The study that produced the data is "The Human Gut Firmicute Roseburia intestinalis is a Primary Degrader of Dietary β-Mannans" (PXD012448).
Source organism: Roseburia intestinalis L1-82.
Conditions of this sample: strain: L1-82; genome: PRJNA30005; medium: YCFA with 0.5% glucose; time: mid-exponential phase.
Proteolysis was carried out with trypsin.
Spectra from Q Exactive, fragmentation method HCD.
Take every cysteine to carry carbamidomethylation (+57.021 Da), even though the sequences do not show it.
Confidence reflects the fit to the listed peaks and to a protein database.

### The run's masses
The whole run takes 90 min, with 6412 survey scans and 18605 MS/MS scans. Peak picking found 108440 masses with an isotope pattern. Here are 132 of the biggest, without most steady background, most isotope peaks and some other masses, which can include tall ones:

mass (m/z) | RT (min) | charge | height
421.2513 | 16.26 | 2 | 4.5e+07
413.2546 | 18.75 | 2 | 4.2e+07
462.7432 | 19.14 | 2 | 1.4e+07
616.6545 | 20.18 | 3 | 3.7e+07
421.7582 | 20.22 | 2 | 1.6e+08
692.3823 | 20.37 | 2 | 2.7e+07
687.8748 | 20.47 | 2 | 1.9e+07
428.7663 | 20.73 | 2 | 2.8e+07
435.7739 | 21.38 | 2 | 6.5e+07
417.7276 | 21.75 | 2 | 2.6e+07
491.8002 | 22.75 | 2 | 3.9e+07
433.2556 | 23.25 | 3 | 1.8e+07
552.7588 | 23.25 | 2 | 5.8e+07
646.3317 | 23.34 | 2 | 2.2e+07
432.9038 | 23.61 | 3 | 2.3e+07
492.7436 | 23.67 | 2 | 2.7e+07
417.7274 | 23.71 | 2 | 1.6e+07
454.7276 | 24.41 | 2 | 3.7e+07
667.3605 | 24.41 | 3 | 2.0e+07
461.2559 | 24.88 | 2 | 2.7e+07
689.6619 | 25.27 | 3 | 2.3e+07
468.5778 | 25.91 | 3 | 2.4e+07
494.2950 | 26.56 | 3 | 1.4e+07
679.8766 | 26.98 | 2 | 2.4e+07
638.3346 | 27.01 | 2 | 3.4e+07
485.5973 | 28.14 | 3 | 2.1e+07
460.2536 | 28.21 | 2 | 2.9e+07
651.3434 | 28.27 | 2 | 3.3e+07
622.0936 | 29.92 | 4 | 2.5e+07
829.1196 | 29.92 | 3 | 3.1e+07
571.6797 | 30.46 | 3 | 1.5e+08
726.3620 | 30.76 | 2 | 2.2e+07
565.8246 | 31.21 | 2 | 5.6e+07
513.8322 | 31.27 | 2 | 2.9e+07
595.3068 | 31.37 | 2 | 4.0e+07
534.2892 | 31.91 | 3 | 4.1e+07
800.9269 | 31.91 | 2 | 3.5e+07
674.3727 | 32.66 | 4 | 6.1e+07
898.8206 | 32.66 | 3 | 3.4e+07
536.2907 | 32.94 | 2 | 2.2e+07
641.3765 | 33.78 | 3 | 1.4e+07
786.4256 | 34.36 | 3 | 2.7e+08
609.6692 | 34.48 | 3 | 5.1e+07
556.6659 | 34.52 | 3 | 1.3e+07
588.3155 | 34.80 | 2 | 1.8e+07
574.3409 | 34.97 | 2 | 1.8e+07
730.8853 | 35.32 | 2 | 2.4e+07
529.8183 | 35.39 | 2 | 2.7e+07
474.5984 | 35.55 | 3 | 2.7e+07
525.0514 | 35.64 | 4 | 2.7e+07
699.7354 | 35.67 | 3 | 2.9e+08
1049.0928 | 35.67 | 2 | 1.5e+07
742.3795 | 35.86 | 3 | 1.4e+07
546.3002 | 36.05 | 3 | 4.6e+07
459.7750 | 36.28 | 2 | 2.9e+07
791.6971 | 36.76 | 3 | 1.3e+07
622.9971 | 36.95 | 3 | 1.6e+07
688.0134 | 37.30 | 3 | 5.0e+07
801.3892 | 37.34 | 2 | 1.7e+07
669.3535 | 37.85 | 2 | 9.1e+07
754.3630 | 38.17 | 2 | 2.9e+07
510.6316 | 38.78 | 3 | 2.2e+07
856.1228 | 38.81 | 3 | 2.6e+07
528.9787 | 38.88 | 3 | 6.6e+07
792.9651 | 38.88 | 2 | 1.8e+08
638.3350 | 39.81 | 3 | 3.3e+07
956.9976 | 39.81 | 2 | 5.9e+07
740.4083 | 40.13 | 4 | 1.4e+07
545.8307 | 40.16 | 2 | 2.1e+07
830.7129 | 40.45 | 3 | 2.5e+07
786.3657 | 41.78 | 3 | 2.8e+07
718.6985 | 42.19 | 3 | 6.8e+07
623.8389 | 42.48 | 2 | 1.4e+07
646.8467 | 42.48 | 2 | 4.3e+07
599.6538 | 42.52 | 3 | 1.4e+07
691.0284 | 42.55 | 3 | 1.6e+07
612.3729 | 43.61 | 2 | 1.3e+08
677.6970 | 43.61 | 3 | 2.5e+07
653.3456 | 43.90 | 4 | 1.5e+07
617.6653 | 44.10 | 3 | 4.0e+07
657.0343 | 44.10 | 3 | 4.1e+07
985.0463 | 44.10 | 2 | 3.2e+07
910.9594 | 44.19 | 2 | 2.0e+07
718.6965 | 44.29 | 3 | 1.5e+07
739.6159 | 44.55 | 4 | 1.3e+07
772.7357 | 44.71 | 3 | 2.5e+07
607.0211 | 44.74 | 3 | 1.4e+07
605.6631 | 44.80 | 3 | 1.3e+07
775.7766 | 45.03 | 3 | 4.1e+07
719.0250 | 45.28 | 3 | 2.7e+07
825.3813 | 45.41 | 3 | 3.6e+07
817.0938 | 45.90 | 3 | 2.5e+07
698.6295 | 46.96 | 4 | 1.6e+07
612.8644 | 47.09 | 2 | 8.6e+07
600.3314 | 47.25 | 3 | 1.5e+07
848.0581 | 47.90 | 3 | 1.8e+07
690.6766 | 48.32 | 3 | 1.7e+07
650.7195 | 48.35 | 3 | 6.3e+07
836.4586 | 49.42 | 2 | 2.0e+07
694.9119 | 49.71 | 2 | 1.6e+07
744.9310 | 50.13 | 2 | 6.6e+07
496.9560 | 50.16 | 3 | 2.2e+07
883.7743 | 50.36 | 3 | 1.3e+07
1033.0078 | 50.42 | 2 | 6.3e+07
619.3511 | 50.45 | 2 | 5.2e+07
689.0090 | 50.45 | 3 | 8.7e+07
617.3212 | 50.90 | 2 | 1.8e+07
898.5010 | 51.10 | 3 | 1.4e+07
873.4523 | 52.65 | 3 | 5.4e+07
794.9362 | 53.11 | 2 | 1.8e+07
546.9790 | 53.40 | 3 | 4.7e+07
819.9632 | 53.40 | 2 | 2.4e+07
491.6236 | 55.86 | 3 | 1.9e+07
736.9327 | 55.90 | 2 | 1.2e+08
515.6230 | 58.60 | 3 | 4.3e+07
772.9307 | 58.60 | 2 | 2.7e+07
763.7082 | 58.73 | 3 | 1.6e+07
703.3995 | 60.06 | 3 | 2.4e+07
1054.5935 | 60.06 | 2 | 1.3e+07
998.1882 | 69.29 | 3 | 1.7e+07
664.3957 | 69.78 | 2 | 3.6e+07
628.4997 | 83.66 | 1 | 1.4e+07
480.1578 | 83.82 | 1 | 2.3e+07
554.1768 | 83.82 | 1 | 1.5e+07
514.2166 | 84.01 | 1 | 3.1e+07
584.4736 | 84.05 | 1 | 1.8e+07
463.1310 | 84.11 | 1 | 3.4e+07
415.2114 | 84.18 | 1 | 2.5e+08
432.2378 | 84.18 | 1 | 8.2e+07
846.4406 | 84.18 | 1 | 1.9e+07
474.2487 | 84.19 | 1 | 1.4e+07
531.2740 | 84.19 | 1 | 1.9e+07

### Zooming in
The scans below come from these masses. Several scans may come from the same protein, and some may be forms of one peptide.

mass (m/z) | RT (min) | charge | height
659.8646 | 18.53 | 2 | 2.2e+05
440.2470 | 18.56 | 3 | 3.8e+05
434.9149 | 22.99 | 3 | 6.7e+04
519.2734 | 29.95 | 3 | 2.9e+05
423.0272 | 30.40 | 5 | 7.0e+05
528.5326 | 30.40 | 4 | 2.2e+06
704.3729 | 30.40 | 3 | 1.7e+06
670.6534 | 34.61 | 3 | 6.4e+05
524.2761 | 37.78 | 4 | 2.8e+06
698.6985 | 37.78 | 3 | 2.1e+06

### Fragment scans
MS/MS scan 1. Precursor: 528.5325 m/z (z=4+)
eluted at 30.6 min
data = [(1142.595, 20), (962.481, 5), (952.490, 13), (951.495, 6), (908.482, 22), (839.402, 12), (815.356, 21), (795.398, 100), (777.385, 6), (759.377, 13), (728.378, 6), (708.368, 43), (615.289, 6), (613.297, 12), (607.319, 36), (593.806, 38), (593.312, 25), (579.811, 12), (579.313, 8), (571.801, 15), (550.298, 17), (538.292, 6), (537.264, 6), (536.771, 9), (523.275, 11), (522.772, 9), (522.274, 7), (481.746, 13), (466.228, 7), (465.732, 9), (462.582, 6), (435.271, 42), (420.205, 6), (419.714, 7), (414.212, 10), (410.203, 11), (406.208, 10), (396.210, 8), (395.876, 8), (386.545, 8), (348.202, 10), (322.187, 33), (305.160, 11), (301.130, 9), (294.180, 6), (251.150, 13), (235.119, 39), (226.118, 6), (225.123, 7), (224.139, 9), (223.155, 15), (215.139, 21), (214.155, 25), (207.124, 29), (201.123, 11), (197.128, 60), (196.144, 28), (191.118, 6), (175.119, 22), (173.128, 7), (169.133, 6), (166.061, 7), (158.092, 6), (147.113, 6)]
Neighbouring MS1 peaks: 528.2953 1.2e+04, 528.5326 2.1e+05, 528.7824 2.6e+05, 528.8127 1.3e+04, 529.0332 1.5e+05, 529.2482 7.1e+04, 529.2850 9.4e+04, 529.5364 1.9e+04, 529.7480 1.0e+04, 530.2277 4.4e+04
Shortlist:
#1 QIADKYHIPHISTGDIFR, probability 99%
From: Adenylate kinase (adk, C7GCY3)
Fragment matches: y1 at 175.119, y2 at 322.187, y3 at 435.271, y4 at 550.298, y5 at 607.319, y6 at 708.368, y7 at 795.398, y8 at 908.482, y9^2 at 523.275, y10 at 1142.595, y10^2 at 571.801, y1-NH3 at 158.092, y2-NH3 at 305.160, y7-H2O at 777.385, b2-H2O at 224.139, b2-NH3 at 225.123, b4-H2O at 410.203, b5-H2O at 538.292, b7-NH3 at 839.402, b7-H2O^2 at 419.714, b7-NH3^2 at 420.205, b8-H2O at 951.495, b8-NH3 at 952.490, b10-H2O^2 at 593.312, b10-NH3^2 at 593.806, a2 at 214.155, int IS-CO at 173.128, int IS at 201.123, int PH-CO at 207.124, int HI-CO at 223.155, int PH at 235.119, int HI at 251.150, int YH at 301.130, int HIP at 348.202, int YHI at 414.212

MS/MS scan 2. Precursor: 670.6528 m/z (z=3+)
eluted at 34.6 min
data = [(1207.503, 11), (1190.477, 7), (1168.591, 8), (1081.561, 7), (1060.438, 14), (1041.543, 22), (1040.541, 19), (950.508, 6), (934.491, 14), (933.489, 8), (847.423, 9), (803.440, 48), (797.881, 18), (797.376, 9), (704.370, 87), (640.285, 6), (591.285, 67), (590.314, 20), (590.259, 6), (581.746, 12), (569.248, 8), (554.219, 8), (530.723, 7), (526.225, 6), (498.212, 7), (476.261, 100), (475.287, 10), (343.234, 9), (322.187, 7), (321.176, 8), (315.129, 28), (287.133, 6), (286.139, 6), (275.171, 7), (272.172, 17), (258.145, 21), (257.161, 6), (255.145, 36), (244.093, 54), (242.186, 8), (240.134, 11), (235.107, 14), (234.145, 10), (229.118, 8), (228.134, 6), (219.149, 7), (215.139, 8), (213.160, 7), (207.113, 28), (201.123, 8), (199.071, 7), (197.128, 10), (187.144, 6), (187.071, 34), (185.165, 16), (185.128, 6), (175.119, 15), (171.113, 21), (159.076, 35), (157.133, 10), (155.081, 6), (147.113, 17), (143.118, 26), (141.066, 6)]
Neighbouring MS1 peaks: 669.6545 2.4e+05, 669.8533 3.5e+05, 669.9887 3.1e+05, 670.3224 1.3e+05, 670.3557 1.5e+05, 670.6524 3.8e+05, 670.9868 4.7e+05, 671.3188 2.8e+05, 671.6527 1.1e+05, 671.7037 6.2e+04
Shortlist:
#1 IKQDDCENGFVLDGFPR, probability 99%
From: Adenylate kinase (adk, C7GCY3)
Fragment matches: y1 at 175.119, y2 at 272.172, y4 at 476.261, y5 at 591.285, y6 at 704.370, y7 at 803.440, y8 at 950.508, y15^3 at 590.259, b2 at 242.186, b9 at 1060.438, b9^2 at 530.723, b10 at 1207.503, y2-NH3 at 255.145, y8-NH3 at 933.489, b10-NH3 at 1190.477, int LDG at 286.139

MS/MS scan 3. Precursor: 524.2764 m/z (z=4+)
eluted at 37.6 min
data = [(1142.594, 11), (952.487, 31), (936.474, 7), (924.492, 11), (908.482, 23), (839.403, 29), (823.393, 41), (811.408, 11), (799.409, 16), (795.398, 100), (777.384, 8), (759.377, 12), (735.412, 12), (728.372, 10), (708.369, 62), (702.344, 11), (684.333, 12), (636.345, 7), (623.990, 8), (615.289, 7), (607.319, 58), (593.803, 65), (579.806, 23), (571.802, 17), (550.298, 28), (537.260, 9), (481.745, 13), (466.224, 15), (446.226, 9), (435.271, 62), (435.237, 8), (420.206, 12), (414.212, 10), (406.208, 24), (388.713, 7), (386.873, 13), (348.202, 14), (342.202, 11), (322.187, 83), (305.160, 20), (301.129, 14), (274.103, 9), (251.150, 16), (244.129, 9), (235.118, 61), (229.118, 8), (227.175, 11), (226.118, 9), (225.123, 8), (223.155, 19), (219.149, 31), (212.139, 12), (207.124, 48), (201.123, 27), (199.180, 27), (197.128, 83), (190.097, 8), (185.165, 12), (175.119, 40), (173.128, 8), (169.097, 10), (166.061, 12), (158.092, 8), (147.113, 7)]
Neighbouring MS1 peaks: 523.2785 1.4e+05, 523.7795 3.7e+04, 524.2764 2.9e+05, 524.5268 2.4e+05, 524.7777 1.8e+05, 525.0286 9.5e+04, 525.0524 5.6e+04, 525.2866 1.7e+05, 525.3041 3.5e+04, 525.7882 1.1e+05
Relative to scan 1, the neutral mass is about 17.02 Da lighter. The peaks in common include scan 1's y3, y4, y5, y6, y7, y8, y10 and y10^2.
Shortlist:
#1 [Gln->pyro-Glu]-QIADKYHIPHISTGDIFR, probability 99%
From: Adenylate kinase (adk, C7GCY3)
Fragment matches: y1 at 175.119, y2 at 322.187, y3 at 435.271, y4 at 550.298, y5 at 607.319, y6 at 708.369, y7 at 795.398, y8 at 908.482, y10 at 1142.594, y10^2 at 571.802, y16^3 at 623.990, b2 at 225.123, b6 at 702.344, b7 at 839.403, b7^2 at 420.206, b8 at 952.487, b10^2 at 593.803, y1-NH3 at 158.092, y2-NH3 at 305.160, y7-H2O at 777.384, b6-H2O at 684.333, a2 at 197.128, a7 at 811.408, a8 at 924.492, int IS-CO at 173.128, int IS at 201.123, int PH-CO at 207.124, int HI-CO at 223.155, int DI at 229.118, int PH at 235.118, int DK at 244.129, int HI at 251.150, int TGD at 274.103, int YH at 301.129, int HIP at 348.202, int YHI at 414.212, int PHIS at 435.237

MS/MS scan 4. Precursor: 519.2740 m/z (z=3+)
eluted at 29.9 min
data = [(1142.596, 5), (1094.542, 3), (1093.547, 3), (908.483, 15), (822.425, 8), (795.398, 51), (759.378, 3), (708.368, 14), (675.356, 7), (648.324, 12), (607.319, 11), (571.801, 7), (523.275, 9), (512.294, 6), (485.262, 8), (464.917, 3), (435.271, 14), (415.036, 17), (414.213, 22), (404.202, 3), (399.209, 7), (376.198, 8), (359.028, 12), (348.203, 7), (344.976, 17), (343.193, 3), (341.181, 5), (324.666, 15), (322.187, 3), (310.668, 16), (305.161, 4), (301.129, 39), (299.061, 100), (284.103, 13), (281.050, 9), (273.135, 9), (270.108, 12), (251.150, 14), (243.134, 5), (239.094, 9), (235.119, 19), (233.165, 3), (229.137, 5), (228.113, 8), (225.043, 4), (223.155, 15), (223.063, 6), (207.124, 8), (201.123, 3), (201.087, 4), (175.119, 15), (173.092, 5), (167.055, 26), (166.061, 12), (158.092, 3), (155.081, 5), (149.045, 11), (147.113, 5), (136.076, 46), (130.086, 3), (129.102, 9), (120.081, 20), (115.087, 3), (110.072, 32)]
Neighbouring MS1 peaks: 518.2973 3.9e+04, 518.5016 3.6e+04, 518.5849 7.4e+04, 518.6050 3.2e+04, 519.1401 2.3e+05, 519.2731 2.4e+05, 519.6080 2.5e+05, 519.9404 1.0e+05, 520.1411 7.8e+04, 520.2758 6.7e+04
Relative to scan 1, this peptide measures about 555.30 Da lighter. The peaks in common include that scan's y3, y5, y6, y7, y8, y9^2, y10 and y10^2.
Shortlist:
#1 YHIPHISTGDIFR, probability 99%
From: Adenylate kinase (adk, C7GCY3)
Fragment matches: y1 at 175.119, y2 at 322.187, y3 at 435.271, y5 at 607.319, y6 at 708.368, y7 at 795.398, y8 at 908.483, y9^2 at 523.275, y10 at 1142.596, y10^2 at 571.801, y12^3 at 464.917, b2 at 301.129, b3 at 414.213, b5 at 648.324, b5^2 at 324.666, y1-NH3 at 158.092, y2-NH3 at 305.161, a2 at 273.135, int IS at 201.123, int PH-CO at 207.124, int HI-CO at 223.155, int PH at 235.119, int HI at 251.150, int HIP at 348.203, int HIPH at 485.262, Imm-H at 110.072, Imm-F at 120.081, Imm-Y at 136.076

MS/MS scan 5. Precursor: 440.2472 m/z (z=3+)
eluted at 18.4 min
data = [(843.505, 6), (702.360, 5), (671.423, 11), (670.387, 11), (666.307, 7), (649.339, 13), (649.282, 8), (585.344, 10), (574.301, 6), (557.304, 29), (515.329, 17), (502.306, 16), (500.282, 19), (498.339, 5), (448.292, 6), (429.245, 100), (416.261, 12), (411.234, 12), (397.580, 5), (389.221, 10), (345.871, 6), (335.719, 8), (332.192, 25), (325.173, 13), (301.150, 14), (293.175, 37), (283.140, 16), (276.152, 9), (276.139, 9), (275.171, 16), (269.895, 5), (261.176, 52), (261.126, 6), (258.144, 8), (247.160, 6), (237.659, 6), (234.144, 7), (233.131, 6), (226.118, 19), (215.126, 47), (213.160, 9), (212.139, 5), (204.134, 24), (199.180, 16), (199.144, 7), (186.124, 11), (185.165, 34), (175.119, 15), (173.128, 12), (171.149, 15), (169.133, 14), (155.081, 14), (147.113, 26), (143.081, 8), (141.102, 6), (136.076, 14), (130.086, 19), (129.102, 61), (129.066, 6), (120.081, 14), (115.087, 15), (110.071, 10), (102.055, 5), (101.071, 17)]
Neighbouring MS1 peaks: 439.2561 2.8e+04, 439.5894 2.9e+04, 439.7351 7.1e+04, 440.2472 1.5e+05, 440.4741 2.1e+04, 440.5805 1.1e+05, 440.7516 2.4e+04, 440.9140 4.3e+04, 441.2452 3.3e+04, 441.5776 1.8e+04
Shortlist:
#1 M[Oxidation]KIIM[Oxidation]LGAPGAGK, probability 99%
From: Adenylate kinase (adk, C7GCY3)
Fragment matches: y1 at 147.113, y2 at 204.134, y3 at 275.171, y4 at 332.192, y5 at 429.245, y5^2 at 215.126, y6 at 500.282, y7 at 557.304, y8 at 670.387, b2 at 276.139, b3 at 389.221, b4 at 502.306, b5 at 649.339, b5^2 at 325.173, y1-H2O at 129.102, y1-NH3 at 130.086, y2-H2O at 186.124, y3-NH3 at 258.144, b2-CH4SO at 212.139, b5-CH4SO at 585.344, int GAP at 226.118, int GAPG at 283.140

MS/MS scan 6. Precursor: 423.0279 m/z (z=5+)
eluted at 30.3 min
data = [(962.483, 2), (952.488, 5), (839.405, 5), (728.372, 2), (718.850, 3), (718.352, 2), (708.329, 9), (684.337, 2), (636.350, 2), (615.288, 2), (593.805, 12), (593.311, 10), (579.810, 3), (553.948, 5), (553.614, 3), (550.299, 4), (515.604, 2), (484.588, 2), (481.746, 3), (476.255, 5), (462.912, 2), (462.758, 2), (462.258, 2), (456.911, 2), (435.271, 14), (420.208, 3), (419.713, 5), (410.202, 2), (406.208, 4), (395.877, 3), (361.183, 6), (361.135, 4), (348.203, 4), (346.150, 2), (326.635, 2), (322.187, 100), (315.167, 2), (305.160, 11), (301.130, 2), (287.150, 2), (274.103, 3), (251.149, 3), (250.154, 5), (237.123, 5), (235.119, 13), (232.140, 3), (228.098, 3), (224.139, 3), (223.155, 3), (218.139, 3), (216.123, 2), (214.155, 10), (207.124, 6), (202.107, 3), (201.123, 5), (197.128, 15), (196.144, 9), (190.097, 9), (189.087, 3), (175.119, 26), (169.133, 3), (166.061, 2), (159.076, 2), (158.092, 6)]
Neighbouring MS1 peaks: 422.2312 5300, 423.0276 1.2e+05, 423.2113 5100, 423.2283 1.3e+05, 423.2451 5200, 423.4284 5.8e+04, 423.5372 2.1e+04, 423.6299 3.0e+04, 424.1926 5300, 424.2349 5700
The same neutral mass as scan 1, in a different charge state and at about the same time. Recurring here: that scan's y1, y2, y3 and y4.
Shortlist:
#1 QIADKYHIPHISTGDIFR, probability 60%
From: Adenylate kinase (adk, C7GCY3), if the peptide is right
Fragment matches: y1 at 175.119, y2 at 322.187, y3 at 435.271, y3^2 at 218.139, y4 at 550.299, y1-NH3 at 158.092, y2-NH3 at 305.160, b2-H2O at 224.139, b4-H2O at 410.202, b7-NH3 at 839.405, b7-H2O^2 at 419.713, b7-NH3^2 at 420.208, b8-NH3 at 952.488, b8-H2O^2 at 476.255, b10-H2O^2 at 593.311, b10-NH3^2 at 593.805, a2 at 214.155, int TG at 159.076, int ST at 189.087, int IS at 201.123, int PH-CO at 207.124, int HI-CO at 223.155, int PH at 235.119, int HI at 251.149, int TGD at 274.103, int YH at 301.130, int ADK at 315.167, int HIP at 348.203, int STGD at 361.135

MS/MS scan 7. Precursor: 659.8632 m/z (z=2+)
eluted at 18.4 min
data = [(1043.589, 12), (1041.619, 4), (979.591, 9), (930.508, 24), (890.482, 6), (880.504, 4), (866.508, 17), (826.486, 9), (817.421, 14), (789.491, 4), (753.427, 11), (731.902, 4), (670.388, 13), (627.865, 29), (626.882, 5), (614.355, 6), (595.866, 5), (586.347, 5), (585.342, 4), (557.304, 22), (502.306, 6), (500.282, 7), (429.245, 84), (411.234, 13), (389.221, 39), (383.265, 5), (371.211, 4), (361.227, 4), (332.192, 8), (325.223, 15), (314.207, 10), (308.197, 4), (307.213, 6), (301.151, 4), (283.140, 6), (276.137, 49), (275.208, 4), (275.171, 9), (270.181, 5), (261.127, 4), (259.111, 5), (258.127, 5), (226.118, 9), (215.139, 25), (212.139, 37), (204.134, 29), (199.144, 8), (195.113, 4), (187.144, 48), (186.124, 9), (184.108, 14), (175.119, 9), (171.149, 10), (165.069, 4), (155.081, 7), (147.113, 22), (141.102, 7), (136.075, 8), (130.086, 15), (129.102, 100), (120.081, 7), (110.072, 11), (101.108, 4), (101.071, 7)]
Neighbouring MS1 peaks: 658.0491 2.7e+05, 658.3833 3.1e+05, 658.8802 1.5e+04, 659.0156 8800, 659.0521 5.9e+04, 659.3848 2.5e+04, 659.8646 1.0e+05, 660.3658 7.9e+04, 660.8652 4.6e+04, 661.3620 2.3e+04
The same neutral mass as scan 5, at another charge and at about the same time. Shared peaks include that scan's y1, y2, y3, y4, y5, y6, y7 and y8.
Shortlist:
#1 M[Oxidation]KIIM[Oxidation]LGAPGAGK, probability 99%
From: Adenylate kinase (adk, C7GCY3)
Fragment matches: y1 at 147.113, y2 at 204.134, y3 at 275.171, y4 at 332.192, y5 at 429.245, y6 at 500.282, y7 at 557.304, y8 at 670.388, y9 at 817.421, y10 at 930.508, y11 at 1043.589, y12^2 at 586.347, b2 at 276.137, b3 at 389.221, b4 at 502.306, b8 at 890.482, y1-H2O at 129.102, y1-NH3 at 130.086, y2-H2O at 186.124, y9-CH4SO at 753.427, y10-CH4SO at 866.508, y11-CH4SO at 979.591, b2-CH4SO at 212.139, b2-H2O at 258.127, b2-NH3 at 259.111, b3-CH4SO at 325.223, b3-H2O at 371.211, b5-CH4SO at 585.342, b8-CH4SO at 826.486, a3 at 361.227, p-CH4SO^2 at 627.865, int PG at 155.081, int GAP at 226.118, int IM[Oxidation] at 261.127, int GAPG at 283.140, Imm-K at 101.108

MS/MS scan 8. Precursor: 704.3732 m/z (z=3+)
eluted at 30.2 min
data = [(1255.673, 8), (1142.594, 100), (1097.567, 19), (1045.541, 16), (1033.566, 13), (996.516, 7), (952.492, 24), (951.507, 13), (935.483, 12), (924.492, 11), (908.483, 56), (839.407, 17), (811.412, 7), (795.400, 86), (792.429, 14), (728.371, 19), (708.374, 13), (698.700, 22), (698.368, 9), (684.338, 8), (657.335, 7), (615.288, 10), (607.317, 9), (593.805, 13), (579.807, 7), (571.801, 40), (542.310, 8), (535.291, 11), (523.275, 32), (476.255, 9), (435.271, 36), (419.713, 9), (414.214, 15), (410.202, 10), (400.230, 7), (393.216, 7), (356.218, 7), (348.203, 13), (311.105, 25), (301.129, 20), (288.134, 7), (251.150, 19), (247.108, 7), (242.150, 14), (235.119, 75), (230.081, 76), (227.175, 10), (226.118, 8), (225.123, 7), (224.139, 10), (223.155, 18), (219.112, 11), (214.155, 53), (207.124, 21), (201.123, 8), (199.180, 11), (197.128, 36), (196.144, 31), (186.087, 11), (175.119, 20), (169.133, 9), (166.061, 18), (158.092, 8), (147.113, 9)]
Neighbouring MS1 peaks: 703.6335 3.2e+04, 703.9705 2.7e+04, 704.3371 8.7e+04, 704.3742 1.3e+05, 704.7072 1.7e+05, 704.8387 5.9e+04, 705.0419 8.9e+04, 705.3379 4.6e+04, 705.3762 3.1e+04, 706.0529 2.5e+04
The same neutral mass as scan 1, at another charge and at about the same time. Shared peaks include that scan's y1, y3, y5, y7, y8, y9^2, y10 and y10^2.
Shortlist:
#1 QIADKYHIPHISTGDIFR, probability 99%
From: Adenylate kinase (adk, C7GCY3)
Fragment matches: y1 at 175.119, y3 at 435.271, y5 at 607.317, y7 at 795.400, y8 at 908.483, y9 at 1045.541, y9^2 at 523.275, y10 at 1142.594, y10^2 at 571.801, y11 at 1255.673, y16^2 at 935.483, b2 at 242.150, y1-NH3 at 158.092, b2-H2O at 224.139, b2-NH3 at 225.123, b4-H2O at 410.202, b7-NH3 at 839.407, b7-H2O^2 at 419.713, b8-H2O at 951.507, b8-NH3 at 952.492, b8-H2O^2 at 476.255, b10-NH3^2 at 593.805, a2 at 214.155, p-H2O^3 at 698.368, p-NH3^3 at 698.700, int IS at 201.123, int PH-CO at 207.124, int HI-CO at 223.155, int PH at 235.119, int HI at 251.150, int YH at 301.129, int HIP at 348.203, int YHI at 414.214, int KYHI at 542.310
Further peaks fit a co-eluting peptide: YM[Oxidation]TGFGTVAAM[Oxidation]VK [z=2] - y1 at 147.113, b2 at 311.105, y3 at 393.216, y5 at 535.291, y8 at 792.429, y10 at 996.516, y11 at 1097.567

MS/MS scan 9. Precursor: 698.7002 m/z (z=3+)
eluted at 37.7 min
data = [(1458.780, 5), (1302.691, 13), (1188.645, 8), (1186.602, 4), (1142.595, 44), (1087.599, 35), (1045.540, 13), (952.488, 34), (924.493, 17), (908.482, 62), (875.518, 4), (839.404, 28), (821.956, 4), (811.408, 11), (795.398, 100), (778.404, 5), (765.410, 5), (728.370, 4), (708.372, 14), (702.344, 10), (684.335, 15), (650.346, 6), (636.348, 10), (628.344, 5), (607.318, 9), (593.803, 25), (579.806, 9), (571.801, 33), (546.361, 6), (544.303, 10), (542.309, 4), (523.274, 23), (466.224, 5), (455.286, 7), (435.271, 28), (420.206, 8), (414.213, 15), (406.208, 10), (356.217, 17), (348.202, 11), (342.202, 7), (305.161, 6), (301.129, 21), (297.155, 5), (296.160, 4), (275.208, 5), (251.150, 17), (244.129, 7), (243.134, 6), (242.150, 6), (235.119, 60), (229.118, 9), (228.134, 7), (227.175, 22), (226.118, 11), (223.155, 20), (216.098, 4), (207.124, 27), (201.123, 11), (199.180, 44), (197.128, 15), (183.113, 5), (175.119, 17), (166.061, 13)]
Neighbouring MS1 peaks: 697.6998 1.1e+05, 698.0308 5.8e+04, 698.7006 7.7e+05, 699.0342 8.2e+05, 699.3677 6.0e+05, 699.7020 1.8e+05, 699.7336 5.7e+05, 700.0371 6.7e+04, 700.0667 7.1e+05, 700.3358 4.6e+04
The same neutral mass as scan 3, in a different charge state and at about the same time. Recurring here: that scan's y1, y3, y5, y6, y7, y8, y10 and y10^2.
Shortlist:
#1 [Gln->pyro-Glu]-QIADKYHIPHISTGDIFR, probability 99%
From: Adenylate kinase (adk, C7GCY3)
Fragment matches: y1 at 175.119, y3 at 435.271, y5 at 607.318, y6 at 708.372, y7 at 795.398, y8 at 908.482, y9 at 1045.540, y9^2 at 523.274, y10 at 1142.595, y10^2 at 571.801, y11^2 at 628.344, y13^2 at 778.404, b3 at 296.160, b6 at 702.344, b7 at 839.404, b7^2 at 420.206, b8 at 952.488, b10 at 1186.602, b10^2 at 593.803, b11^2 at 650.346, y2-NH3 at 305.161, b6-H2O at 684.335, a2 at 197.128, a7 at 811.408, a8 at 924.493, int IS-H2O at 183.113, int IS at 201.123, int PH-CO at 207.124, int HI-CO at 223.155, int DI at 229.118, int PH at 235.119, int DK at 244.129, int HI at 251.150, int YH at 301.129, int HIP at 348.202, int YHI at 414.213, int KYHI at 542.309

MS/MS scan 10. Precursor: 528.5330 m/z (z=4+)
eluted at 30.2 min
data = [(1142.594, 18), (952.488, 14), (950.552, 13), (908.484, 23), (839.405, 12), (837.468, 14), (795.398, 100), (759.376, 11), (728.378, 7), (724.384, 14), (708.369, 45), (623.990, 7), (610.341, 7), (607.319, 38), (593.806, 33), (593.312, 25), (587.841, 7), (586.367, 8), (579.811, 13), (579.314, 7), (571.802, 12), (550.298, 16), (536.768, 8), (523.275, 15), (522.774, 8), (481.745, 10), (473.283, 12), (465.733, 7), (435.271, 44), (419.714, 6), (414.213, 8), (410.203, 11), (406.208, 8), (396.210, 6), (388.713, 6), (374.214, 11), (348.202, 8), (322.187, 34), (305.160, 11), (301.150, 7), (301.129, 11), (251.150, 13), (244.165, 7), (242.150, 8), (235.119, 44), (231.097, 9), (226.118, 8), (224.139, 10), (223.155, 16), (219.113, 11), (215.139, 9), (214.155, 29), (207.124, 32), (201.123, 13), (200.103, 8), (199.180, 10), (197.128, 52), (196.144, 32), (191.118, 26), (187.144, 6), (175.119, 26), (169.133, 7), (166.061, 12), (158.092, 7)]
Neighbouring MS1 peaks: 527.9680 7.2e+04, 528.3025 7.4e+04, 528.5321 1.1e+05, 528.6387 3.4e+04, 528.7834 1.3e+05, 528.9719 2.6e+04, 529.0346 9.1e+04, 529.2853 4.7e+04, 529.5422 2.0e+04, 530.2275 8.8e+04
Same precursor as scan 1 and at about the same time. Shared peaks include that scan's y4, y5, y6, y7, y8, y9^2, y10 and y10^2.
Shortlist:
#1 QIADKYHIPHISTGDIFR, probability 99%
From: Adenylate kinase (adk, C7GCY3)
Fragment matches: y1 at 175.119, y2 at 322.187, y3 at 435.271, y4 at 550.298, y5 at 607.319, y6 at 708.369, y7 at 795.398, y8 at 908.484, y9^2 at 523.275, y10 at 1142.594, y10^2 at 571.802, y16^3 at 623.990, b2 at 242.150, y1-NH3 at 158.092, y2-NH3 at 305.160, b2-H2O at 224.139, b4-H2O at 410.203, b7-NH3 at 839.405, b7-H2O^2 at 419.714, b8-NH3 at 952.488, b10-H2O^2 at 593.312, b10-NH3^2 at 593.806, a2 at 214.155, int IS at 201.123, int PH-CO at 207.124, int HI-CO at 223.155, int PH at 235.119, int HI at 251.150, int YH at 301.129, int HIP at 348.202, int YHI at 414.213
Further peaks fit a co-eluting peptide: AFTAQIIINHVQAR [z=3] - b2 at 219.113, y3 at 374.214, y4 at 473.283, y5 at 610.341, y6 at 724.384, y7 at 837.468, y8 at 950.552

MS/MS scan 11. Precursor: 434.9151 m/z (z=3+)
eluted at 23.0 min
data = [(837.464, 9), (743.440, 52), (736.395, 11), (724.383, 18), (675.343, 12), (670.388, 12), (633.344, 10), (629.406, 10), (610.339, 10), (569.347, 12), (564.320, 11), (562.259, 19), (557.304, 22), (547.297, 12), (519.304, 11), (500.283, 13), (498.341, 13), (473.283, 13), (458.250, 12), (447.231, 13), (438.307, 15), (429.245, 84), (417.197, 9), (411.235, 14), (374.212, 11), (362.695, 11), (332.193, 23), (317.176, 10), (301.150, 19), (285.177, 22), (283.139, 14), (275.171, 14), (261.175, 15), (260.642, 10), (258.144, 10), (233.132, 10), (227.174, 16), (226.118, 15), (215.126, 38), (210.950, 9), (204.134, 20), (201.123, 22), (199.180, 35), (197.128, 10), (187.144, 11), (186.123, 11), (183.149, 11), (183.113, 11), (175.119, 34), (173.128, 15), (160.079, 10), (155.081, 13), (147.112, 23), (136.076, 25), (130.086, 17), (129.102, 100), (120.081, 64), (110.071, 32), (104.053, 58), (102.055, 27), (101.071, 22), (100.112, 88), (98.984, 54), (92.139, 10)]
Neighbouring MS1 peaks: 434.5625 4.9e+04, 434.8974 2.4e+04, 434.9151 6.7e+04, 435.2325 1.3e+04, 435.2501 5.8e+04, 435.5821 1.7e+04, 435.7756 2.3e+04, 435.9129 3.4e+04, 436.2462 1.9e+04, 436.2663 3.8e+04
Compared with scan 7, this peptide measures about 15.99 Da lighter. The peaks in common include that scan's y1, y2, y3, y4, y5, y6, y7 and y8.
Shortlist:
#1 MKIIM[Oxidation]LGAPGAGK, probability 70%
#2 M[Oxidation]KIIMLGAPGAGK, probability 30%
The doubt is over which residue is modified.
From: Adenylate kinase (adk, C7GCY3)
Fragment matches (best match): y1 at 147.112, y2 at 204.134, y3 at 275.171, y4 at 332.193, y5 at 429.245, y5^2 at 215.126, y6 at 500.283, y7 at 557.304, y8 at 670.388, b5 at 633.344, b5^2 at 317.176, y1-H2O at 129.102, y1-NH3 at 130.086, y2-H2O at 186.123, y3-NH3 at 258.144, b5-CH4SO at 569.347, int GAP at 226.118, int GAPG at 283.139, int IIM[Oxidation] at 374.212, Imm-M at 104.053
Further peaks fit a co-eluting peptide: VTTDIPLDSNAR [z=3] - y1 at 175.119, b2 at 201.123, b4 at 417.197, y4 at 447.231, y5 at 562.259, y6 at 675.343

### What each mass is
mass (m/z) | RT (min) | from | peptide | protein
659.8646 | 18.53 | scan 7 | M[Oxidation]KIIM[Oxidation]LGAPGAGK | adk
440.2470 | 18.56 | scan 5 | M[Oxidation]KIIM[Oxidation]LGAPGAGK | adk
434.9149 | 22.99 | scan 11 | MKIIM[Oxidation]LGAPGAGK (site uncertain) | adk
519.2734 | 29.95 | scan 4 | YHIPHISTGDIFR | adk
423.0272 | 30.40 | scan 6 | QIADKYHIPHISTGDIFR (uncertain) | adk, if the peptide is right
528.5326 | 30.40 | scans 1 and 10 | QIADKYHIPHISTGDIFR | adk
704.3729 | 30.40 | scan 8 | QIADKYHIPHISTGDIFR | adk
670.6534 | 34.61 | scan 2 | IKQDDCENGFVLDGFPR | adk
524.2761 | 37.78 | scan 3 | [Gln->pyro-Glu]-QIADKYHIPHISTGDIFR | adk
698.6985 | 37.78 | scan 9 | [Gln->pyro-Glu]-QIADKYHIPHISTGDIFR | adk

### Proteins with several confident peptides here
- Scans 1, 2, 3, 4, 5, 7, 8, 9, 10 and 11: 4 peptides of Adenylate kinase (adk, C7GCY3). These scans cover residues 1-13, 19-36 and 72-88 of its 214 residues. Scan 6 may belong here too.